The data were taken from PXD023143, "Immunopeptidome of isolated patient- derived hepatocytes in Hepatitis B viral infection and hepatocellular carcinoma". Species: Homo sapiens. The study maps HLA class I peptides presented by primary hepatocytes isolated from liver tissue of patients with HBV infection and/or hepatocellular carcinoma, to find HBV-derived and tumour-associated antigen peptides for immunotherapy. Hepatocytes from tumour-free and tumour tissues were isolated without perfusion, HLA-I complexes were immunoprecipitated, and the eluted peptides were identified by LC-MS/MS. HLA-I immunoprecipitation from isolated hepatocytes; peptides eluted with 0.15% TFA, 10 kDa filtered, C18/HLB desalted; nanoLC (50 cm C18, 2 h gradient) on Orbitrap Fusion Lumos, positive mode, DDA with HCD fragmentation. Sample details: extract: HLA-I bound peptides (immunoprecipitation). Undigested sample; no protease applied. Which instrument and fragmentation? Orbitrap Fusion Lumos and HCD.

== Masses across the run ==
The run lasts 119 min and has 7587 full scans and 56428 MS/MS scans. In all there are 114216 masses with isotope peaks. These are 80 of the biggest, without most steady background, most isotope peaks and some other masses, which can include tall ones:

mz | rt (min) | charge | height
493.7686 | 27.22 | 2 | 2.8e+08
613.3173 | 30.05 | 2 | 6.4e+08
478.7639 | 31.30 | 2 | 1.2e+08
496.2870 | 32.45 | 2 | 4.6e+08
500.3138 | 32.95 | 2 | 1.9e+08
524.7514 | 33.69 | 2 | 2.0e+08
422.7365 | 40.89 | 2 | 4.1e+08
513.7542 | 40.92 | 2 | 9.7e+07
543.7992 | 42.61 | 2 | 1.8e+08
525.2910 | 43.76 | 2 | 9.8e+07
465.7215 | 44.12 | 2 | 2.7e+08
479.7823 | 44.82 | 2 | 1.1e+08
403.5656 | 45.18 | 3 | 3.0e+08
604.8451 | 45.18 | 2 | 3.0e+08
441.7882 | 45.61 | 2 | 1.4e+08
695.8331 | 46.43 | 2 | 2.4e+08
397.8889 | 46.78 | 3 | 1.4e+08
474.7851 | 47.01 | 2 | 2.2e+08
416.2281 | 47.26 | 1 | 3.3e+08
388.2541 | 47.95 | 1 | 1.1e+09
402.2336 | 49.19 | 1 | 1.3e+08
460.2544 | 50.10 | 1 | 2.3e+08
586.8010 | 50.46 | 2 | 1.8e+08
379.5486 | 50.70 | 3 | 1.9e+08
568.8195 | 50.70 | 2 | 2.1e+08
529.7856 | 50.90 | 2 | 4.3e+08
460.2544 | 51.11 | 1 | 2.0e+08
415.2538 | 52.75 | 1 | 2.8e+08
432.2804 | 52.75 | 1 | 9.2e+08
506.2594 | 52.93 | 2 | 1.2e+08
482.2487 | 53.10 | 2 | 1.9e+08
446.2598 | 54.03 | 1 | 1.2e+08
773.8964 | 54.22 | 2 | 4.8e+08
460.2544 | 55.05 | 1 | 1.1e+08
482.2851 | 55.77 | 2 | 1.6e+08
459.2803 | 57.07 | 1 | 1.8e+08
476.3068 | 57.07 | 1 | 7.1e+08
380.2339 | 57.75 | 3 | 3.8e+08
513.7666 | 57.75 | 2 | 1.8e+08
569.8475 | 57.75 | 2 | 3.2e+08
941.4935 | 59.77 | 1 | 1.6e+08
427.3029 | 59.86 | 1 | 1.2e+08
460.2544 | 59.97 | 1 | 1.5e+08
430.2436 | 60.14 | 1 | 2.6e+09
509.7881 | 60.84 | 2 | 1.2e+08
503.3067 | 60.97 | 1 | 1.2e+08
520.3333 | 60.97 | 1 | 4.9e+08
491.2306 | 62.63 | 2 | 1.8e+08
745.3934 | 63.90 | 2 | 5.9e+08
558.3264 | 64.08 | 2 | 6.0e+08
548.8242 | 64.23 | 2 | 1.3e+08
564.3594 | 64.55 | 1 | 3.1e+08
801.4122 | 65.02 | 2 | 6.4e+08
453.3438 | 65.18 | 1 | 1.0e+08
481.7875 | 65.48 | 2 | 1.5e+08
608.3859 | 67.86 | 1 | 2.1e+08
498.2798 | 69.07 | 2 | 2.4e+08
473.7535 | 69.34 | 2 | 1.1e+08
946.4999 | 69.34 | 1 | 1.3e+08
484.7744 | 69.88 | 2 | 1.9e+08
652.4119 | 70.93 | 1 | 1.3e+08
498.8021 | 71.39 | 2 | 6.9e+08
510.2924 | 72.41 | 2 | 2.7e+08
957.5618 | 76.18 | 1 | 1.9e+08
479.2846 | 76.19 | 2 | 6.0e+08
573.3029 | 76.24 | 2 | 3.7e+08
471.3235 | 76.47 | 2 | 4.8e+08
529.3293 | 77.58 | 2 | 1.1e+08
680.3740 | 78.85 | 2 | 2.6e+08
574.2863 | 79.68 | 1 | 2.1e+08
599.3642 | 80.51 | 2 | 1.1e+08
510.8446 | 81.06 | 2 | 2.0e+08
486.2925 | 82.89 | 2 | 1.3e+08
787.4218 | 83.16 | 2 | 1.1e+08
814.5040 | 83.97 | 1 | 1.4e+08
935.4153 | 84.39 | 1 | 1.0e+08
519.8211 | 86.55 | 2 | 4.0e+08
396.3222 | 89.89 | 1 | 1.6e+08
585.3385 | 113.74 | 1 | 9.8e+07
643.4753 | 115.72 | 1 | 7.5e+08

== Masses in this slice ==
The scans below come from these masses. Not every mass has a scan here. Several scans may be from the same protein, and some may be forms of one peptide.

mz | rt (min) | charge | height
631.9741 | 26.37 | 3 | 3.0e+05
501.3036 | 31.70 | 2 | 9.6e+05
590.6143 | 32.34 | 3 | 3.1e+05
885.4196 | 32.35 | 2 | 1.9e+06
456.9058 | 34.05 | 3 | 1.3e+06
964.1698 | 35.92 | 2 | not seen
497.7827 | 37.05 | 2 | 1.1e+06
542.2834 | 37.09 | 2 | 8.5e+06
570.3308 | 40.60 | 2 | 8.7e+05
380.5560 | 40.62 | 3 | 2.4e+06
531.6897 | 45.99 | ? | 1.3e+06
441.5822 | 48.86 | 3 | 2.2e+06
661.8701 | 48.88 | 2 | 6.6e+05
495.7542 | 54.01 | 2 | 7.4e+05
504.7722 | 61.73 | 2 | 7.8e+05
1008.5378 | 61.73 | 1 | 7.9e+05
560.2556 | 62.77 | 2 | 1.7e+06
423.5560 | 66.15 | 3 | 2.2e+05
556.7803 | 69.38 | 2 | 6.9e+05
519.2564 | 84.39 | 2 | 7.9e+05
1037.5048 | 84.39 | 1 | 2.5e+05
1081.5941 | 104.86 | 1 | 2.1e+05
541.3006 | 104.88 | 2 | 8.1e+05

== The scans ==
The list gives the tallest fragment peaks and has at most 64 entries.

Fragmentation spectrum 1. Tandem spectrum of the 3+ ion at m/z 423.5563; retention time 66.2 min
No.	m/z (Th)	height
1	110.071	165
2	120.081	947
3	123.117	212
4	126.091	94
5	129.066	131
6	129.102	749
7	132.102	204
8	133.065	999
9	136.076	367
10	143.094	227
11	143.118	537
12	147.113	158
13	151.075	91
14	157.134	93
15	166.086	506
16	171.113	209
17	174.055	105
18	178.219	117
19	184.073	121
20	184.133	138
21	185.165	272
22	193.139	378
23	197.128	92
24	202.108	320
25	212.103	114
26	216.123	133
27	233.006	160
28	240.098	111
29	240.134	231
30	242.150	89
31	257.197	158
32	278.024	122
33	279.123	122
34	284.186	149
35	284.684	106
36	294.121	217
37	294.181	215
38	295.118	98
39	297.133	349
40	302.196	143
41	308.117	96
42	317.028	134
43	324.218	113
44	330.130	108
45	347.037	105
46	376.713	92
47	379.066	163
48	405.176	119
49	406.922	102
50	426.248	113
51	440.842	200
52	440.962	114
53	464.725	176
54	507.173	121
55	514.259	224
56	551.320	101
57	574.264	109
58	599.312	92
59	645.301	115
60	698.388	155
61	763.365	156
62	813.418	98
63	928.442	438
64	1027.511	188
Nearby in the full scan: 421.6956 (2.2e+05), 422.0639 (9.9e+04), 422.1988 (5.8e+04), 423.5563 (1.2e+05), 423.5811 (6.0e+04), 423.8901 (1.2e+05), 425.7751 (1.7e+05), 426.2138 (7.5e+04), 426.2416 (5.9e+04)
Proposed peptide: AGLVDDFEKKF
Match confidence: very high
Fragment ions: 166.09 = y1, 294.18 = y2, 551.32 = y4, 698.39 = y5, 813.42 = y6, 928.44 = y7, 464.73 = y7++, 1027.51 = y8, 514.26 = y8++, 599.31 = y10++, 129.07 = b2, 242.15 = b3, 330.13 = internal-VDD, 507.17 = internal-DDFE, 120.08 = imm(F)

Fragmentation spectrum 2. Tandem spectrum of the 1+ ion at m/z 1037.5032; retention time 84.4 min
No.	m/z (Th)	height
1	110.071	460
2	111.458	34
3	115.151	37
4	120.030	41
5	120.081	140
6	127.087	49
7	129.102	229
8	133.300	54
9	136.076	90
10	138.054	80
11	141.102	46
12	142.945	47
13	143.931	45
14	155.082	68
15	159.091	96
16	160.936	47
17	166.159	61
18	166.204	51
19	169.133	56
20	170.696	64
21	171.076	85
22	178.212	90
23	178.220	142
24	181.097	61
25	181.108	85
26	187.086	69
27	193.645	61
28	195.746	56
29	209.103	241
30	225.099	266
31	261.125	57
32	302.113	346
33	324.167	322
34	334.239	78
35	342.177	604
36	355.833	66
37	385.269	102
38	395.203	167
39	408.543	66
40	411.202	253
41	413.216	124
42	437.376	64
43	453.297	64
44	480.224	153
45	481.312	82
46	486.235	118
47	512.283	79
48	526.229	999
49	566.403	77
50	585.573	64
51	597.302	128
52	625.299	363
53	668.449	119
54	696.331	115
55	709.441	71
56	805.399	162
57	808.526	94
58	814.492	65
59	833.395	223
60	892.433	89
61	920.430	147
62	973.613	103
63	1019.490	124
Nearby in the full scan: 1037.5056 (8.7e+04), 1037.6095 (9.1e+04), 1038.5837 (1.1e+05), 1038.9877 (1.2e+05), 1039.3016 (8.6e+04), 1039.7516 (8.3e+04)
Proposed peptide: [Gln->pyro-Glu]-QLWDVAHSV
Match confidence: very high
Fragment ions: 342.18 = y3, 413.22 = y4, 512.28 = y5, 411.20 = b3, 526.23 = b4, 625.30 = b5, 696.33 = b6, 833.40 = b7, 920.43 = b8, 324.17 = y3-H2O, 395.20 = y4-H2O, 597.30 = a5, 805.40 = a7, 892.43 = a8, 1019.49 = precursor-H2O, 181.11 = internal-AH-CO, 209.10 = internal-AH, 225.10 = internal-HS, 302.11 = internal-WD, 110.07 = imm(H), 159.09 = imm(W)

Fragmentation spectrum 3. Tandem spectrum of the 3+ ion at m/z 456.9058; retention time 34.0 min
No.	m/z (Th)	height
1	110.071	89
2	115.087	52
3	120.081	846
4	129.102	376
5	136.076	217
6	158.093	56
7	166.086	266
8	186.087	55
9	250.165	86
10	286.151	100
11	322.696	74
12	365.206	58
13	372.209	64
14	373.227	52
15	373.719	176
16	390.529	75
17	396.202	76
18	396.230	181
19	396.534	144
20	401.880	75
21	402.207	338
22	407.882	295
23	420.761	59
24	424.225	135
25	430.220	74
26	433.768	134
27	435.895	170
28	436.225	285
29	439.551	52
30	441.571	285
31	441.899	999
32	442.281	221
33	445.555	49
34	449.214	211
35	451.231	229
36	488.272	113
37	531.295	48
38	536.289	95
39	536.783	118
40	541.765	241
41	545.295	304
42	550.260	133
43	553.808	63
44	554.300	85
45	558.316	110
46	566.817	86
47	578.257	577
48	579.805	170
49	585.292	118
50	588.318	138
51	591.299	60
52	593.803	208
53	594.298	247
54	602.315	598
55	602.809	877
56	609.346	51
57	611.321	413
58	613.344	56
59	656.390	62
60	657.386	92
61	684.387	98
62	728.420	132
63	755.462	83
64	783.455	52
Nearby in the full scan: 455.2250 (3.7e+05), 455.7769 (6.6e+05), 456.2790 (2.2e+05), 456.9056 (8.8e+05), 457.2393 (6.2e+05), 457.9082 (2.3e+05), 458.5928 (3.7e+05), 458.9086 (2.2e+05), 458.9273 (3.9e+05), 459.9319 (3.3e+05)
Proposed peptide: REYELRKNNF
Match confidence: very high
Fragment ions: 166.09 = y1, 396.23 = y6++, 286.15 = b2, 449.21 = b3, 578.26 = b4, 424.23 = b6++, 488.27 = b7++, 545.30 = b8++, 602.32 = b9++, 536.29 = b8-H2O++, 536.78 = b8-NH3++, 593.80 = b9-NH3++, 550.26 = a4, 451.23 = precursor-NH3+++, 120.08 = imm(F), 136.08 = imm(Y)

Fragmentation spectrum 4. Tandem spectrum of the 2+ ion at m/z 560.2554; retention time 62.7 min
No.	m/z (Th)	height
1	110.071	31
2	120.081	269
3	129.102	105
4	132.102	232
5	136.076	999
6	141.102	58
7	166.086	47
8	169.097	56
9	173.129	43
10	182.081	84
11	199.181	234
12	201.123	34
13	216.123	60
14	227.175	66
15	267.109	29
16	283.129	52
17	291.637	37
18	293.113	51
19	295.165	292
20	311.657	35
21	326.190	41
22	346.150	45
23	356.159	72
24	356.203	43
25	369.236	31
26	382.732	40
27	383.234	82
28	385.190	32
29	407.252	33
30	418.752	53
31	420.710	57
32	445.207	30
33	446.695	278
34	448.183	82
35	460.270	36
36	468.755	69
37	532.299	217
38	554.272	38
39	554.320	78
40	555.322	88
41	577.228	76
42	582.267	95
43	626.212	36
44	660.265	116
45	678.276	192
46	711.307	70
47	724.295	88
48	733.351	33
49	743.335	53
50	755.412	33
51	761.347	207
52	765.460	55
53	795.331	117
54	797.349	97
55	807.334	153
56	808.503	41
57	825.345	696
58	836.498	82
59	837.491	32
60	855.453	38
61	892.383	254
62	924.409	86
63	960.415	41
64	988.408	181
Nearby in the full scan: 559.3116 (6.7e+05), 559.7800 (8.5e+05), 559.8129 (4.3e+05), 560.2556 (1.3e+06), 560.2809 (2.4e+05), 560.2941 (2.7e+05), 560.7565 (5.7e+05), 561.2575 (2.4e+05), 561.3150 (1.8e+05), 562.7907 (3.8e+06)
Proposed peptide: KAM[Oxidation]DDTFYL
Match confidence: very high
Fragment ions: 132.10 = y1, 295.17 = y2, 577.23 = b5, 678.28 = b6, 825.35 = b7, 988.41 = b8, 660.27 = b6-H2O, 761.35 = b7-CH4SO, 807.33 = b7-H2O, 924.41 = b8-CH4SO, 797.35 = a7, 960.42 = a8, 120.08 = imm(F), 136.08 = imm(Y)

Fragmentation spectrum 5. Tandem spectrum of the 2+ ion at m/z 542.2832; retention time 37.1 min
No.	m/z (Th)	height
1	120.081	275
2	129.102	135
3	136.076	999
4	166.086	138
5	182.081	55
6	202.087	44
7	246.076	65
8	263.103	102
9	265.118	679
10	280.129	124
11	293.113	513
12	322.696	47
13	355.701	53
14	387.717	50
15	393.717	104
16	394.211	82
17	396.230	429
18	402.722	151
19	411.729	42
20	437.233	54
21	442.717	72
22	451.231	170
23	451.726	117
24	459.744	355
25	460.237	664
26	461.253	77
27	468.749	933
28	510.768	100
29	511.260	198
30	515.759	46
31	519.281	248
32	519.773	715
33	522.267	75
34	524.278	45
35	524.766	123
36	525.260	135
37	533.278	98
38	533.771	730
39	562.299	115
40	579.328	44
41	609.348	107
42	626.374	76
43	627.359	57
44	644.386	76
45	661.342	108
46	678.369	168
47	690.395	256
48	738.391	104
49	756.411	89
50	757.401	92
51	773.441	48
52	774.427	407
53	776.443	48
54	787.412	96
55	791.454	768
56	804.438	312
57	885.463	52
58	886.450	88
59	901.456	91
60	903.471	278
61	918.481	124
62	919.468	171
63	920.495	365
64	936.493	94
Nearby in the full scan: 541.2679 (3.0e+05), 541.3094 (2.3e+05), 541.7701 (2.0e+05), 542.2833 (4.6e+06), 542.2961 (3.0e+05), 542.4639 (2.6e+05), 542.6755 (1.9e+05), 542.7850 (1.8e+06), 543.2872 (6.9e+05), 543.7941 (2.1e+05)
Against scan 3, the neutral mass is about 285.14 Da lighter. The peaks in common include scan 3's y1 and y6++. Moved by the same mass, divided by the ion's charge: scan 3's b4 to 293.11 (b2 here), b8++ to 402.72 (b6++ here), b9++ to 459.74 (b7++ here).
Proposed peptide: YELRKNNF
Match confidence: very high
Fragment ions: 166.09 = y1, 280.13 = y2, 522.27 = y4, 678.37 = y5, 791.45 = y6, 396.23 = y6++, 920.50 = y7, 293.11 = b2, 562.30 = b4, 690.40 = b5, 804.44 = b6, 402.72 = b6++, 918.48 = b7, 459.74 = b7++, 263.10 = y2-NH3, 661.34 = y5-NH3, 774.43 = y6-NH3, 387.72 = y6-NH3++, 903.47 = y7-NH3, 787.41 = b6-NH3, 393.72 = b6-H2O++, 394.21 = b6-NH3++, 901.46 = b7-NH3, 451.23 = b7-NH3++, 265.12 = a2, 776.44 = a6, 533.28 = precursor-H2O++, 533.77 = precursor-NH3++, 120.08 = imm(F), 136.08 = imm(Y)

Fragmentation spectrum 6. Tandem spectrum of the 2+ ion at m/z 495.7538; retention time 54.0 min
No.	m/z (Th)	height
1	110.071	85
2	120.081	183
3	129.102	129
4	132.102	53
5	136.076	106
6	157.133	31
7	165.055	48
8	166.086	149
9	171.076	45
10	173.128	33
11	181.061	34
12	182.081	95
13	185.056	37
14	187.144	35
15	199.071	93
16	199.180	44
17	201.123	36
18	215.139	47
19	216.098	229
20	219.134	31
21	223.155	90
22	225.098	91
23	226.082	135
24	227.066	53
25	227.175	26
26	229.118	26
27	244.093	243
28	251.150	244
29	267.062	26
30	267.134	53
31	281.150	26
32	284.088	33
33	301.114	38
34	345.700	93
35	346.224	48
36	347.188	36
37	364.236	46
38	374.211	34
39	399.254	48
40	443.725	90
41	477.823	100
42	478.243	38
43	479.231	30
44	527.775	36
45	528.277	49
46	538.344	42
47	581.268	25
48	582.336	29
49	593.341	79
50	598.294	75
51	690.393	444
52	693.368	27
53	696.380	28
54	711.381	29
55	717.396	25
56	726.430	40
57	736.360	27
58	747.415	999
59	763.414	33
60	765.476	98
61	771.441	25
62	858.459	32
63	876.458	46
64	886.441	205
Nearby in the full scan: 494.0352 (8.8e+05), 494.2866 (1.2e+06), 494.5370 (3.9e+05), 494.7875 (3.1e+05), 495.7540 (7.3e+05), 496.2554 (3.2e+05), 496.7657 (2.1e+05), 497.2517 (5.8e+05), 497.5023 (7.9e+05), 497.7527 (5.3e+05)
Proposed peptide: NEGPGRLTF
Match confidence: very high
Fragment ions: 166.09 = y1, 267.13 = y2, 593.34 = y5, 690.39 = y6, 345.70 = y6++, 747.42 = y7, 374.21 = y7++, 876.46 = y8, 244.09 = b2, 301.11 = b3, 226.08 = b2-H2O, 227.07 = b2-NH3, 284.09 = b3-NH3, 216.10 = a2, 187.14 = internal-LT-CO, 215.14 = internal-LT, 120.08 = imm(F)

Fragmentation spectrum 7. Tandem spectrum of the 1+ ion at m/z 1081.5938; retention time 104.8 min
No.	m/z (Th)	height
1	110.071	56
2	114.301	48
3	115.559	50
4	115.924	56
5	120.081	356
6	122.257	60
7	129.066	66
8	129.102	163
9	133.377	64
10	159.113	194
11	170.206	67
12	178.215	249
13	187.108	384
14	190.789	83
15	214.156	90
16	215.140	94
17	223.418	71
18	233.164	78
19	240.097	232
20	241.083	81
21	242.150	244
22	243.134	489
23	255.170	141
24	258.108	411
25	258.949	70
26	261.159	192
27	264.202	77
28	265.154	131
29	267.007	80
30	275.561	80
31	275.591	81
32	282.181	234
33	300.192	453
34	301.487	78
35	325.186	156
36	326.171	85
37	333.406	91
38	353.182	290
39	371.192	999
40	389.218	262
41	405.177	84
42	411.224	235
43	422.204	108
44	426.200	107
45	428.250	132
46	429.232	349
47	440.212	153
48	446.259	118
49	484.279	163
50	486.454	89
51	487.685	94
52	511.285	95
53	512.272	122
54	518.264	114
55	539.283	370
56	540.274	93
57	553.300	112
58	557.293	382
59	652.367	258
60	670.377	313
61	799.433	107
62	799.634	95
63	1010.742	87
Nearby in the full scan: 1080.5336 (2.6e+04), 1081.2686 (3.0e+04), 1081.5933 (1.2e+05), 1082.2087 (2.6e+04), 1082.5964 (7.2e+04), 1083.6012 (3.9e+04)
Proposed peptide: SVIEQLFFV
Match confidence: very high
Fragment ions: 265.15 = y2, 187.11 = b2, 300.19 = b3, 429.23 = b4, 557.29 = b5, 670.38 = b6, 411.22 = b4-H2O, 539.28 = b5-H2O, 652.37 = b6-H2O, 799.43 = b7-H2O, 159.11 = a2, 353.18 = internal-IEQ-H2O, 371.19 = internal-IEQ, 389.22 = internal-QLF, 484.28 = internal-IEQL, 518.26 = internal-EQLF, 120.08 = imm(F)

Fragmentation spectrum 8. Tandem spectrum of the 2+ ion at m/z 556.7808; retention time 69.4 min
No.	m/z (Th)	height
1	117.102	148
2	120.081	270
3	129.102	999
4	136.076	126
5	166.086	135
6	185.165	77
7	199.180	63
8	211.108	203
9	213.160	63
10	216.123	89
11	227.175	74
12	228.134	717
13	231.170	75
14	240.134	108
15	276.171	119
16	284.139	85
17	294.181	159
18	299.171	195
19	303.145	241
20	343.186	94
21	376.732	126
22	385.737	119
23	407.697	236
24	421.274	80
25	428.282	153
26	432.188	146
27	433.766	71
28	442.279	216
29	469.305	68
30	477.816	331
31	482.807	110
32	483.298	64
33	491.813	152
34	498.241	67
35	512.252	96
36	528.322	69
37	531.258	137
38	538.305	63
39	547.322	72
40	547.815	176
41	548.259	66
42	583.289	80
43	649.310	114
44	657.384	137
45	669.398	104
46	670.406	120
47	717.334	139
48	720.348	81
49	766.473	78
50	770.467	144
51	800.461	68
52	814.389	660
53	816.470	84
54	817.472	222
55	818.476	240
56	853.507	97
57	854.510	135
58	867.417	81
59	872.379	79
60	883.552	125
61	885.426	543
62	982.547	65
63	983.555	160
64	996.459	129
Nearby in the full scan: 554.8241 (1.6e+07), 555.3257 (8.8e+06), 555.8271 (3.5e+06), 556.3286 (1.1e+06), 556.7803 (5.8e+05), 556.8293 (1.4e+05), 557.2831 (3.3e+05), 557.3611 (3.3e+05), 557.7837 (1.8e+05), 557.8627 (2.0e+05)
Proposed peptide: VQAPWVEHF
Match confidence: very high
Fragment ions: 166.09 = y1, 303.15 = y2, 432.19 = y3, 531.26 = y4, 717.33 = y5, 814.39 = y6, 407.70 = y6++, 885.43 = y7, 228.13 = b2, 299.17 = b3, 867.42 = y7-H2O, 996.46 = y8-NH3, 498.24 = y8-H2O++, 211.11 = b2-NH3, 512.25 = internal-PWVE, 649.31 = internal-PWVEH, 120.08 = imm(F)

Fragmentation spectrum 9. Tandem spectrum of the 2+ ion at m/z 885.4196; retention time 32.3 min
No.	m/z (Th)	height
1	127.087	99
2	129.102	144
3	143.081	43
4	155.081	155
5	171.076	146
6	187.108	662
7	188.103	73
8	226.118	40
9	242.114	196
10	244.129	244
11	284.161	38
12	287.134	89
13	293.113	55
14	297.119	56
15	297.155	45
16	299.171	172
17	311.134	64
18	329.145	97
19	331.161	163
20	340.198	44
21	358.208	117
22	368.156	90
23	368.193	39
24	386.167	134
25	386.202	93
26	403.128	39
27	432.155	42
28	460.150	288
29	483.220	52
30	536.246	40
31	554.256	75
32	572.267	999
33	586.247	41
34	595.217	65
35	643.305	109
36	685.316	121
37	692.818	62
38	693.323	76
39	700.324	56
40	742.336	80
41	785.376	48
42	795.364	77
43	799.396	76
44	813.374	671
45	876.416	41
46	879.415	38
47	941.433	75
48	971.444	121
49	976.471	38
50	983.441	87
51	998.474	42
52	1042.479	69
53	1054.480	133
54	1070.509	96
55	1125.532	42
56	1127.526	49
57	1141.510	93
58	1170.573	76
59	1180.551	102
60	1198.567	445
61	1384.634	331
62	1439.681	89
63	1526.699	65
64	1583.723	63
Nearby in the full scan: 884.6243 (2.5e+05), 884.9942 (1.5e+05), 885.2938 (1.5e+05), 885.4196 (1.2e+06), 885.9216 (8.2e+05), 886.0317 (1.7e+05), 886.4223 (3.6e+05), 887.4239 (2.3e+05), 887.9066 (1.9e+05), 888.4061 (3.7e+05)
Proposed peptide: TAASASASAPAAAAASGDPGPA
Match confidence: high
Fragment ions: 187.11 = y2, 742.34 = y9, 813.37 = y10, 1439.68 = y18, 244.13 = b3, 331.16 = b4, 1170.57 = b15, 1526.70 = b19, 1583.72 = b20, 795.36 = y10-H2O, 155.08 = b2-H2O, 226.12 = b3-H2O, 700.32 = b9-H2O, 876.42 = precursor-H2O++, 287.13 = internal-AASG

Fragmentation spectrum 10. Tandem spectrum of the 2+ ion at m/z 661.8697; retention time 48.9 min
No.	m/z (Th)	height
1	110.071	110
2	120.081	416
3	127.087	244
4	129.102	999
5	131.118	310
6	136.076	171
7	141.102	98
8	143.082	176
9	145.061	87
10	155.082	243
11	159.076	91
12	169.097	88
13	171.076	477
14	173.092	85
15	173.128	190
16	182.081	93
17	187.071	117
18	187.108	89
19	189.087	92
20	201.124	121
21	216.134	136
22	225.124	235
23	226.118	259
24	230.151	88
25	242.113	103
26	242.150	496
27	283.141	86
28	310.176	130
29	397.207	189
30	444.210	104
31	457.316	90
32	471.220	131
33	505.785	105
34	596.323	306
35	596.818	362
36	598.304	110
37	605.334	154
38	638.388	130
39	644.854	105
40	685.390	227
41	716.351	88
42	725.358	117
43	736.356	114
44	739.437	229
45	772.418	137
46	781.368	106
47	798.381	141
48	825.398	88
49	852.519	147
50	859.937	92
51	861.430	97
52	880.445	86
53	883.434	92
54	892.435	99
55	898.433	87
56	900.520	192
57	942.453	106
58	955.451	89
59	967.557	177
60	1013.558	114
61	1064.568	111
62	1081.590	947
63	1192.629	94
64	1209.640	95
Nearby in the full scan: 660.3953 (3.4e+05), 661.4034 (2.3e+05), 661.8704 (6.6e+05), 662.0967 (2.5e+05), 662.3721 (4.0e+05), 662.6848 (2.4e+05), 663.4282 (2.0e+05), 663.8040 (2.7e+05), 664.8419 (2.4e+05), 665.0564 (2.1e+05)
Proposed peptide: IQNDLTKLSKY
Match confidence: very high
Fragment ions: 182.08 = y1, 310.18 = y2, 397.21 = y3, 638.39 = y5, 739.44 = y6, 852.52 = y7, 967.56 = y8, 1081.59 = y9, 1209.64 = y10, 605.33 = y10++, 242.15 = b2, 471.22 = b4, 1013.56 = b9, 1064.57 = y9-NH3, 1192.63 = y10-NH3, 596.32 = y10-H2O++, 596.82 = y10-NH3++, 225.12 = b2-NH3, 444.21 = internal-NDLT, 457.32 = internal-KLSK, 136.08 = imm(Y)

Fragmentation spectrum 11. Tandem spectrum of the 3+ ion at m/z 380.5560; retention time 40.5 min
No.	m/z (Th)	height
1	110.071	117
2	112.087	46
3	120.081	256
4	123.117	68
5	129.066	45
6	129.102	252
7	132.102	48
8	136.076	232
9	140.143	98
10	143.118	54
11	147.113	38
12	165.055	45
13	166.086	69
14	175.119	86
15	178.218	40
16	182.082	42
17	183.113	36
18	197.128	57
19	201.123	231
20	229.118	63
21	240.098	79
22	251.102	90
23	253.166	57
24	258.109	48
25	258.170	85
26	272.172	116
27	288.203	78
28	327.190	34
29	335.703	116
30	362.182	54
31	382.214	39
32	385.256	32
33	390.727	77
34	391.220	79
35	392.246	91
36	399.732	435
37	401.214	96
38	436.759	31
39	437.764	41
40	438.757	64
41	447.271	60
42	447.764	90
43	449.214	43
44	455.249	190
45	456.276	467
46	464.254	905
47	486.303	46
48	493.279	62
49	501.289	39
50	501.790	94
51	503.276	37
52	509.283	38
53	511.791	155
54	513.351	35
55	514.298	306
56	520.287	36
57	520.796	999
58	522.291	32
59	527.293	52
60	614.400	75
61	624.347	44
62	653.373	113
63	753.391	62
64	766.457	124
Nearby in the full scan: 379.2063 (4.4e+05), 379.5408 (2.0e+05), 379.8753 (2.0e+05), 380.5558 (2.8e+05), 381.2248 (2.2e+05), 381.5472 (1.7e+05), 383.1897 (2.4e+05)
Proposed peptide: VEQLRPERL
Match confidence: very high
Fragment ions: 132.10 = y1, 288.20 = y2, 514.30 = y4, 335.70 = y5++, 392.25 = y6++, 456.28 = y7++, 520.80 = y8++, 229.12 = b2, 653.37 = y5-NH3, 327.19 = y5-NH3++, 766.46 = y6-NH3, 447.27 = y7-H2O++, 447.76 = y7-NH3++, 511.79 = y8-H2O++, 201.12 = a2, 527.29 = internal-EQLR, 112.09 = imm(R-NH3)

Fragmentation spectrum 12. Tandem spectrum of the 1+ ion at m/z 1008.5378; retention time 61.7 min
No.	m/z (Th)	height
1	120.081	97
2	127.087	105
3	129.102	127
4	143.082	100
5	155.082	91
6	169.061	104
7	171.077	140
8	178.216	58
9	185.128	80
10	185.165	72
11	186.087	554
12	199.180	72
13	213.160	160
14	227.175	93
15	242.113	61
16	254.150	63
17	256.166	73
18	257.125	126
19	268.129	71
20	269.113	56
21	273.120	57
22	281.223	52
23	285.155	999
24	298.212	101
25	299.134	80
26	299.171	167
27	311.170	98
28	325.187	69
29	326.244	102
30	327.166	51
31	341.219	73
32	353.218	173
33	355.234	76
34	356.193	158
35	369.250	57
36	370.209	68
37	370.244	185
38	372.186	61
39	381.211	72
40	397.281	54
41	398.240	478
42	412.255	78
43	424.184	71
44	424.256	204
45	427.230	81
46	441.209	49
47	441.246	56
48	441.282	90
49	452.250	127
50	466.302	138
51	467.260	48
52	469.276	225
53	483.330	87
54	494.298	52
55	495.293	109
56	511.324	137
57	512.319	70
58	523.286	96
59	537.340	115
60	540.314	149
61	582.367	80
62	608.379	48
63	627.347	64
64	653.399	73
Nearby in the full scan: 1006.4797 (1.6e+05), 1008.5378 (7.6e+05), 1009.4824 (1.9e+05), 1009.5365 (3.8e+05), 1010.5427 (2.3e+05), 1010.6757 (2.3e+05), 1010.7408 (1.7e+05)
Proposed peptide: GQVLIAASSY
Match confidence: very high
Fragment ions: 269.11 = y2, 186.09 = b2, 285.16 = b3, 398.24 = b4, 511.32 = b5, 653.40 = b7, 494.30 = b5-NH3, 370.24 = a4, 483.33 = a5, 256.17 = internal-IAA, 298.21 = internal-LIA, 326.24 = internal-VLI, 341.22 = internal-QVL, 369.25 = internal-LIAA, 397.28 = internal-VLIA

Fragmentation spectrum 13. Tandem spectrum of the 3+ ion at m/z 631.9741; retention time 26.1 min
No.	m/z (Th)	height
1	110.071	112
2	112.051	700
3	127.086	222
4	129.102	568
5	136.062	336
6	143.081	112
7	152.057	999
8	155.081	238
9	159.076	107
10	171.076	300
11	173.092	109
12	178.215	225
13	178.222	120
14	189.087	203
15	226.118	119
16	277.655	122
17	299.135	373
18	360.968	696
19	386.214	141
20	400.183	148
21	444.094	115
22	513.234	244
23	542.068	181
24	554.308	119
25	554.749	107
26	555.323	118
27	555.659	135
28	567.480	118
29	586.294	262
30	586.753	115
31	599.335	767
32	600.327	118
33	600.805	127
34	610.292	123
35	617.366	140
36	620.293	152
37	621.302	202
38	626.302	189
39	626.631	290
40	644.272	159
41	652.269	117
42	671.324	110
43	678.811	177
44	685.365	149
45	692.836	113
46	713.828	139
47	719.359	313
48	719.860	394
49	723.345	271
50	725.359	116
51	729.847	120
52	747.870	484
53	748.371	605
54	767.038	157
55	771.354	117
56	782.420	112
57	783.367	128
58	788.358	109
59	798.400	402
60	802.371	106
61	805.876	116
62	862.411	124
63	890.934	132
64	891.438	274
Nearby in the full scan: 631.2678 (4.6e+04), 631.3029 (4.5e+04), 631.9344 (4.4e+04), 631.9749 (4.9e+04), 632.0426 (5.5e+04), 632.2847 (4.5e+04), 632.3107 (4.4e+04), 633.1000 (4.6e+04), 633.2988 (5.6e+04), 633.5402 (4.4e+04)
Proposed peptide: no reliable match

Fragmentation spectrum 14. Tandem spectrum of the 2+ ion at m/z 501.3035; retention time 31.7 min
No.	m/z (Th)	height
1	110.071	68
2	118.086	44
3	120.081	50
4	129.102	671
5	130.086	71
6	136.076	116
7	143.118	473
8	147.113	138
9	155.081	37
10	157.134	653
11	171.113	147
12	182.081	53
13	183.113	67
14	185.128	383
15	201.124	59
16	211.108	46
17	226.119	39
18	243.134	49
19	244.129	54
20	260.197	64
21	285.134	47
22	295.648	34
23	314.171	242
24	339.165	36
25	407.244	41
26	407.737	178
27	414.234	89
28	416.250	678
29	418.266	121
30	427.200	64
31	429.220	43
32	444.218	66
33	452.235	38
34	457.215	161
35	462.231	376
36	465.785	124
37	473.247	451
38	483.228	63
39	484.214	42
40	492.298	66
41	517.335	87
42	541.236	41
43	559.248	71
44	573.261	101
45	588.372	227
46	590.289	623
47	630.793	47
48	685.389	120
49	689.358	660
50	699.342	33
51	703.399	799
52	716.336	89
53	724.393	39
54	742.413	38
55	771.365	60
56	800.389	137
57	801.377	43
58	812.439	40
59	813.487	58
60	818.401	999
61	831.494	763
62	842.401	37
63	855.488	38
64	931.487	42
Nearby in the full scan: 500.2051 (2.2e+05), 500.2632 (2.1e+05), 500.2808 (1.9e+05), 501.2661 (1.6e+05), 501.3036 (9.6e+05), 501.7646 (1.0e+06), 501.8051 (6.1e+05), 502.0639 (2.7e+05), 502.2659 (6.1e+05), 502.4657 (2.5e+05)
Proposed peptide: AVKDAVGTLK
Match confidence: very high
Fragment ions: 147.11 = y1, 260.20 = y2, 418.27 = y4, 517.34 = y5, 588.37 = y6, 703.40 = y7, 831.49 = y8, 416.25 = y8++, 465.79 = y9++, 171.11 = b2, 414.23 = b4, 742.41 = b8, 855.49 = b9, 129.10 = y1-H2O, 130.09 = y1-NH3, 685.39 = y7-H2O, 813.49 = y8-H2O, 407.24 = y8-H2O++, 407.74 = y8-NH3++, 724.39 = b8-H2O, 143.12 = a2, 492.30 = precursor-H2O++
Likely interfering peptide: ALEVQGRET, charge 2, m/z 501.76; its peaks: 185.13 = b2, 314.17 = b3, 462.23 = y4, 590.29 = y5, 689.36 = y6, 818.40 = y7, 931.49 = y8

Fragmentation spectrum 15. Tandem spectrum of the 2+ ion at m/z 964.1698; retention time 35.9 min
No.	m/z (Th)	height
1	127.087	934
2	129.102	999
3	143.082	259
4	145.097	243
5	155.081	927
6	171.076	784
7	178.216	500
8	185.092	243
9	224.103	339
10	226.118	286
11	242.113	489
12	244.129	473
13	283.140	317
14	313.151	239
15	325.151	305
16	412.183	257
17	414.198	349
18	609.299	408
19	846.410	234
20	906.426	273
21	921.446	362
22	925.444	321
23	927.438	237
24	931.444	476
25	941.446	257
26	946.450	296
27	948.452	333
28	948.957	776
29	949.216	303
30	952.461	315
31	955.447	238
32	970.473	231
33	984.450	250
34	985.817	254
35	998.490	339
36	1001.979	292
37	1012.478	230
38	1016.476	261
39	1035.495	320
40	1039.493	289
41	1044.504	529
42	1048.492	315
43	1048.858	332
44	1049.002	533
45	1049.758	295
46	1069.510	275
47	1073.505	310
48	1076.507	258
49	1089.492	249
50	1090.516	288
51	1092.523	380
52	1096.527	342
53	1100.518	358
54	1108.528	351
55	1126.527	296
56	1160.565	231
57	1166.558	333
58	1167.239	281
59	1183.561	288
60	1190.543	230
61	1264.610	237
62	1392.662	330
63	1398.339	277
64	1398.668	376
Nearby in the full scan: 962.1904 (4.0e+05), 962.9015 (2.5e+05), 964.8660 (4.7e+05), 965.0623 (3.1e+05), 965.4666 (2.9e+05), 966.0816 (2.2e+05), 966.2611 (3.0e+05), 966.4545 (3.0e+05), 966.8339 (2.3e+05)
Proposed peptide: none found

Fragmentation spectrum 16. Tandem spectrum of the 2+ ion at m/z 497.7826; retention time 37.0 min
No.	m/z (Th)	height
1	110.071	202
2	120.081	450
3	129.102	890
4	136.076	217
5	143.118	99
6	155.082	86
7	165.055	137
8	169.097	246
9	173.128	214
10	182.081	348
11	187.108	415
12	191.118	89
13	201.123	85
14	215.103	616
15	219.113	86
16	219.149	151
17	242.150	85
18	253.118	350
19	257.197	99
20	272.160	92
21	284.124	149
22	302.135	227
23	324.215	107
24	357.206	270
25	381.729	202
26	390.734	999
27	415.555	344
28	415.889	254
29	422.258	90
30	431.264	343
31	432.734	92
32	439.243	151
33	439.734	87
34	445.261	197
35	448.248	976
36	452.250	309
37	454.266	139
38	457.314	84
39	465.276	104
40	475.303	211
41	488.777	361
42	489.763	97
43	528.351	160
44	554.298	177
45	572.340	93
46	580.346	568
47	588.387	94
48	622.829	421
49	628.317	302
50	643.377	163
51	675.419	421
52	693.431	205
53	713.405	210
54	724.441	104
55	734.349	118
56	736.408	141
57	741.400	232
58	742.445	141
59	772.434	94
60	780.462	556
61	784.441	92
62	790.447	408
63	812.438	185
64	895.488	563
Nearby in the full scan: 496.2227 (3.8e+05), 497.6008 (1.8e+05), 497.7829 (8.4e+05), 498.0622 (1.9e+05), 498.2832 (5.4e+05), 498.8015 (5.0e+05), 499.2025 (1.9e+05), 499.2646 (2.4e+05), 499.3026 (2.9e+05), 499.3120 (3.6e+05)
Proposed peptide: VDSLKKAFS
Match confidence: very high
Fragment ions: 253.12 = y2, 452.25 = y4, 580.35 = y5, 693.43 = y6, 780.46 = y7, 390.73 = y7++, 895.49 = y8, 448.25 = y8++, 215.10 = b2, 302.14 = b3, 272.16 = b5++, 742.45 = b7, 445.26 = b8++, 675.42 = y6-H2O, 381.73 = y7-H2O++, 439.24 = y8-H2O++, 439.73 = y8-NH3++, 284.12 = b3-H2O, 724.44 = b7-H2O, 187.11 = a2, 488.78 = precursor-H2O++, 173.13 = internal-SL-CO, 191.12 = internal-AF-CO, 201.12 = internal-SL, 219.11 = internal-AF, 257.20 = internal-KK, 457.31 = internal-SLKK, 475.30 = internal-KKAF, 120.08 = imm(F)

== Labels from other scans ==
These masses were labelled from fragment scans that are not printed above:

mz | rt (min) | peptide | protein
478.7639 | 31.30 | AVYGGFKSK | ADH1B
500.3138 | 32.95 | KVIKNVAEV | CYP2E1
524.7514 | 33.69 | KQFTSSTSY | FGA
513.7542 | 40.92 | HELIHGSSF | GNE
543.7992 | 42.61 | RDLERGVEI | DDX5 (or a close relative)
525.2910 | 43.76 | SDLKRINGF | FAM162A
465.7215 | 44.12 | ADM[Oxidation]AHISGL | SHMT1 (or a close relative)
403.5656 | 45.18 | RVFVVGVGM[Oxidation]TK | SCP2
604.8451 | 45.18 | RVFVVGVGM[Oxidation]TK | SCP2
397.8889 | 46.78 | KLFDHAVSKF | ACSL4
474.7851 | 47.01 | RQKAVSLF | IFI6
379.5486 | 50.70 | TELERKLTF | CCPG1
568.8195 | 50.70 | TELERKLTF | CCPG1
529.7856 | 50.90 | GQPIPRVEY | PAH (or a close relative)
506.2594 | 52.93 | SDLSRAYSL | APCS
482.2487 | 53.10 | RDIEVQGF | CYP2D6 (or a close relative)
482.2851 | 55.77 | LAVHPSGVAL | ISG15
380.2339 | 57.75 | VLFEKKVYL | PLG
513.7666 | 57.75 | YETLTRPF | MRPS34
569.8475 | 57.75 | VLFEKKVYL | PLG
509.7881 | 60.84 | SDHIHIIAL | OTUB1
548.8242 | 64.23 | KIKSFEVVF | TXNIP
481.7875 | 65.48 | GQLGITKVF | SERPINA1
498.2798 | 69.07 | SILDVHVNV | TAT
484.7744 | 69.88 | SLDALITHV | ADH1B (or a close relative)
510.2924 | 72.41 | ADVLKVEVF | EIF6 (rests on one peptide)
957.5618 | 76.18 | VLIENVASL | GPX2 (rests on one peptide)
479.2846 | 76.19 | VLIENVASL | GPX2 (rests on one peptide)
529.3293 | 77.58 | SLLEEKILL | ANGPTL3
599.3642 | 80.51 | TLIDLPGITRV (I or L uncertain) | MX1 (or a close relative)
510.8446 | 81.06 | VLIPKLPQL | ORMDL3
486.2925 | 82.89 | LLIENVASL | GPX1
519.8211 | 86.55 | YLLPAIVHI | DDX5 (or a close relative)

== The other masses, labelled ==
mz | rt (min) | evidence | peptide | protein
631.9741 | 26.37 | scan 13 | unlabelled | -
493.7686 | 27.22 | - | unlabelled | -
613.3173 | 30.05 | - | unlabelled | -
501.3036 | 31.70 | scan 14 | AVKDAVGTLK | KDM3B
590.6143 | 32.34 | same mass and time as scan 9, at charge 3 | TAASASASAPAAAAASGDPGPA | KDM3B
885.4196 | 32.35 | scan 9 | TAASASASAPAAAAASGDPGPA | KDM3B
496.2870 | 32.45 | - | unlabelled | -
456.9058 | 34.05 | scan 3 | REYELRKNNF | RPL11
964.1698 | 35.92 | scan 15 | unlabelled | -
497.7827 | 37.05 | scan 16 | VDSLKKAFS | CAVIN2
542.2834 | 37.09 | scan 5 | YELRKNNF | RPL11
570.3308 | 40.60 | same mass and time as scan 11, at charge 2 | VEQLRPERL | ENDOG
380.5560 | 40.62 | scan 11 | VEQLRPERL | ENDOG
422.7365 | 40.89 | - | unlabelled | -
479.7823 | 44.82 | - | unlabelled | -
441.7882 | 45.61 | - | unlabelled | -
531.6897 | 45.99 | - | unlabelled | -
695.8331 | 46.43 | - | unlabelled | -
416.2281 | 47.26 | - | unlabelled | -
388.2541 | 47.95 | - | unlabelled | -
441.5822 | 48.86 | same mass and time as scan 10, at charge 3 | IQNDLTKLSKY | CAVIN2
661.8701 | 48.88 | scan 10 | IQNDLTKLSKY | CAVIN2
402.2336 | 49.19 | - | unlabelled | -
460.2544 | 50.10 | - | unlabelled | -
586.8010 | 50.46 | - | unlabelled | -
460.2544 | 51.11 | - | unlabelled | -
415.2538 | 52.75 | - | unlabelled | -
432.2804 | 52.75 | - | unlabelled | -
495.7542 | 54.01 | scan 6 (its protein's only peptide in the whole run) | NEGPGRLTF | DNAJC25 (rests on one peptide)
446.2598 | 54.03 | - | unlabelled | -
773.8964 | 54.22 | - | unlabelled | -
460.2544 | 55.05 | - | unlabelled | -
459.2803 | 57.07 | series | probably a PEG-type polymer or detergent, one of a series with steps of C2H4O | -
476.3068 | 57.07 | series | probably a PEG-type polymer or detergent, one of a series with steps of C2H4O | -
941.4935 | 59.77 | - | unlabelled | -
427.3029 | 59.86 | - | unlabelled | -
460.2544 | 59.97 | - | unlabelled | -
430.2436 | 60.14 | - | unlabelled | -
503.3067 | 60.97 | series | probably a PEG-type polymer or detergent, one of a series with steps of C2H4O | -
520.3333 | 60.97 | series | probably a PEG-type polymer or detergent, one of a series with steps of C2H4O | -
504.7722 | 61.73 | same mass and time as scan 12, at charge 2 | GQVLIAASSY | TCAF1 (or a close relative)
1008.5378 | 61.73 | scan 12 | GQVLIAASSY | TCAF1 (or a close relative)
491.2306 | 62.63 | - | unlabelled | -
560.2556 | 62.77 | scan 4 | KAM[Oxidation]DDTFYL | ENDOG
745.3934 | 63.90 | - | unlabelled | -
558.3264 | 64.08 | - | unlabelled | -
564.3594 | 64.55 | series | probably a PEG-type polymer or detergent, one of a series with steps of C2H4O | -
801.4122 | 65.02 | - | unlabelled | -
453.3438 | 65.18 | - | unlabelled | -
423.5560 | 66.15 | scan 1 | AGLVDDFEKKF | ATP5PD
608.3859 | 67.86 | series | probably a PEG-type polymer or detergent, one of a series with steps of C2H4O | -
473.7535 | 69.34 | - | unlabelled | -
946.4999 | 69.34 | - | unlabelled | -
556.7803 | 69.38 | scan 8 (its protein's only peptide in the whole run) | VQAPWVEHF | DDO (rests on one peptide)
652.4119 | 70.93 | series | probably a PEG-type polymer or detergent, one of a series with steps of C2H4O | -
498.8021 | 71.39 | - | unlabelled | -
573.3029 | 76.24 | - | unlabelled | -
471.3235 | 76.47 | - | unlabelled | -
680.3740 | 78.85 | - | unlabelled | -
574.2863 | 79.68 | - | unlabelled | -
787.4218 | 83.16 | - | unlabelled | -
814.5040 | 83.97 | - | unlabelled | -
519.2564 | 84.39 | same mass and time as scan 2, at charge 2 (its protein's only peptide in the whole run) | [Gln->pyro-Glu]-QLWDVAHSV | GYS2 (rests on one peptide)
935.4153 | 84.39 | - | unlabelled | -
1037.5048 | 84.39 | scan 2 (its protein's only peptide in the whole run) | [Gln->pyro-Glu]-QLWDVAHSV | GYS2 (rests on one peptide)
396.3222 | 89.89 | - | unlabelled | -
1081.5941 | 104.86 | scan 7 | SVIEQLFFV | NR2F2 (or a close relative)
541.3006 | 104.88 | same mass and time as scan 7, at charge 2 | SVIEQLFFV | NR2F2 (or a close relative)
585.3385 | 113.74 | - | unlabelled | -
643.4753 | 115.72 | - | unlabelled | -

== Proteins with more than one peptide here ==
- Scans 3 and 5: 2 peptides of Large ribosomal subunit protein uL5 (RPL11, P62913). These scans cover residues 90-99 of its 178 residues.
- Scans 4 and 11: 2 peptides of Endonuclease G, mitochondrial (ENDOG, Q14249). These scans cover residues 96-104 and 153-161 of its 297 residues.
- Scans 9 and 14: 2 peptides of Lysine-specific demethylase 3B (KDM3B, Q7LBC6). These scans cover residues 20-41 and 1743-1752 of its 1761 residues.
- Scans 10 and 16: 2 peptides of Caveolae-associated protein 2 (CAVIN2, O95810). These scans cover residues 93-103 and 239-247 of its 425 residues.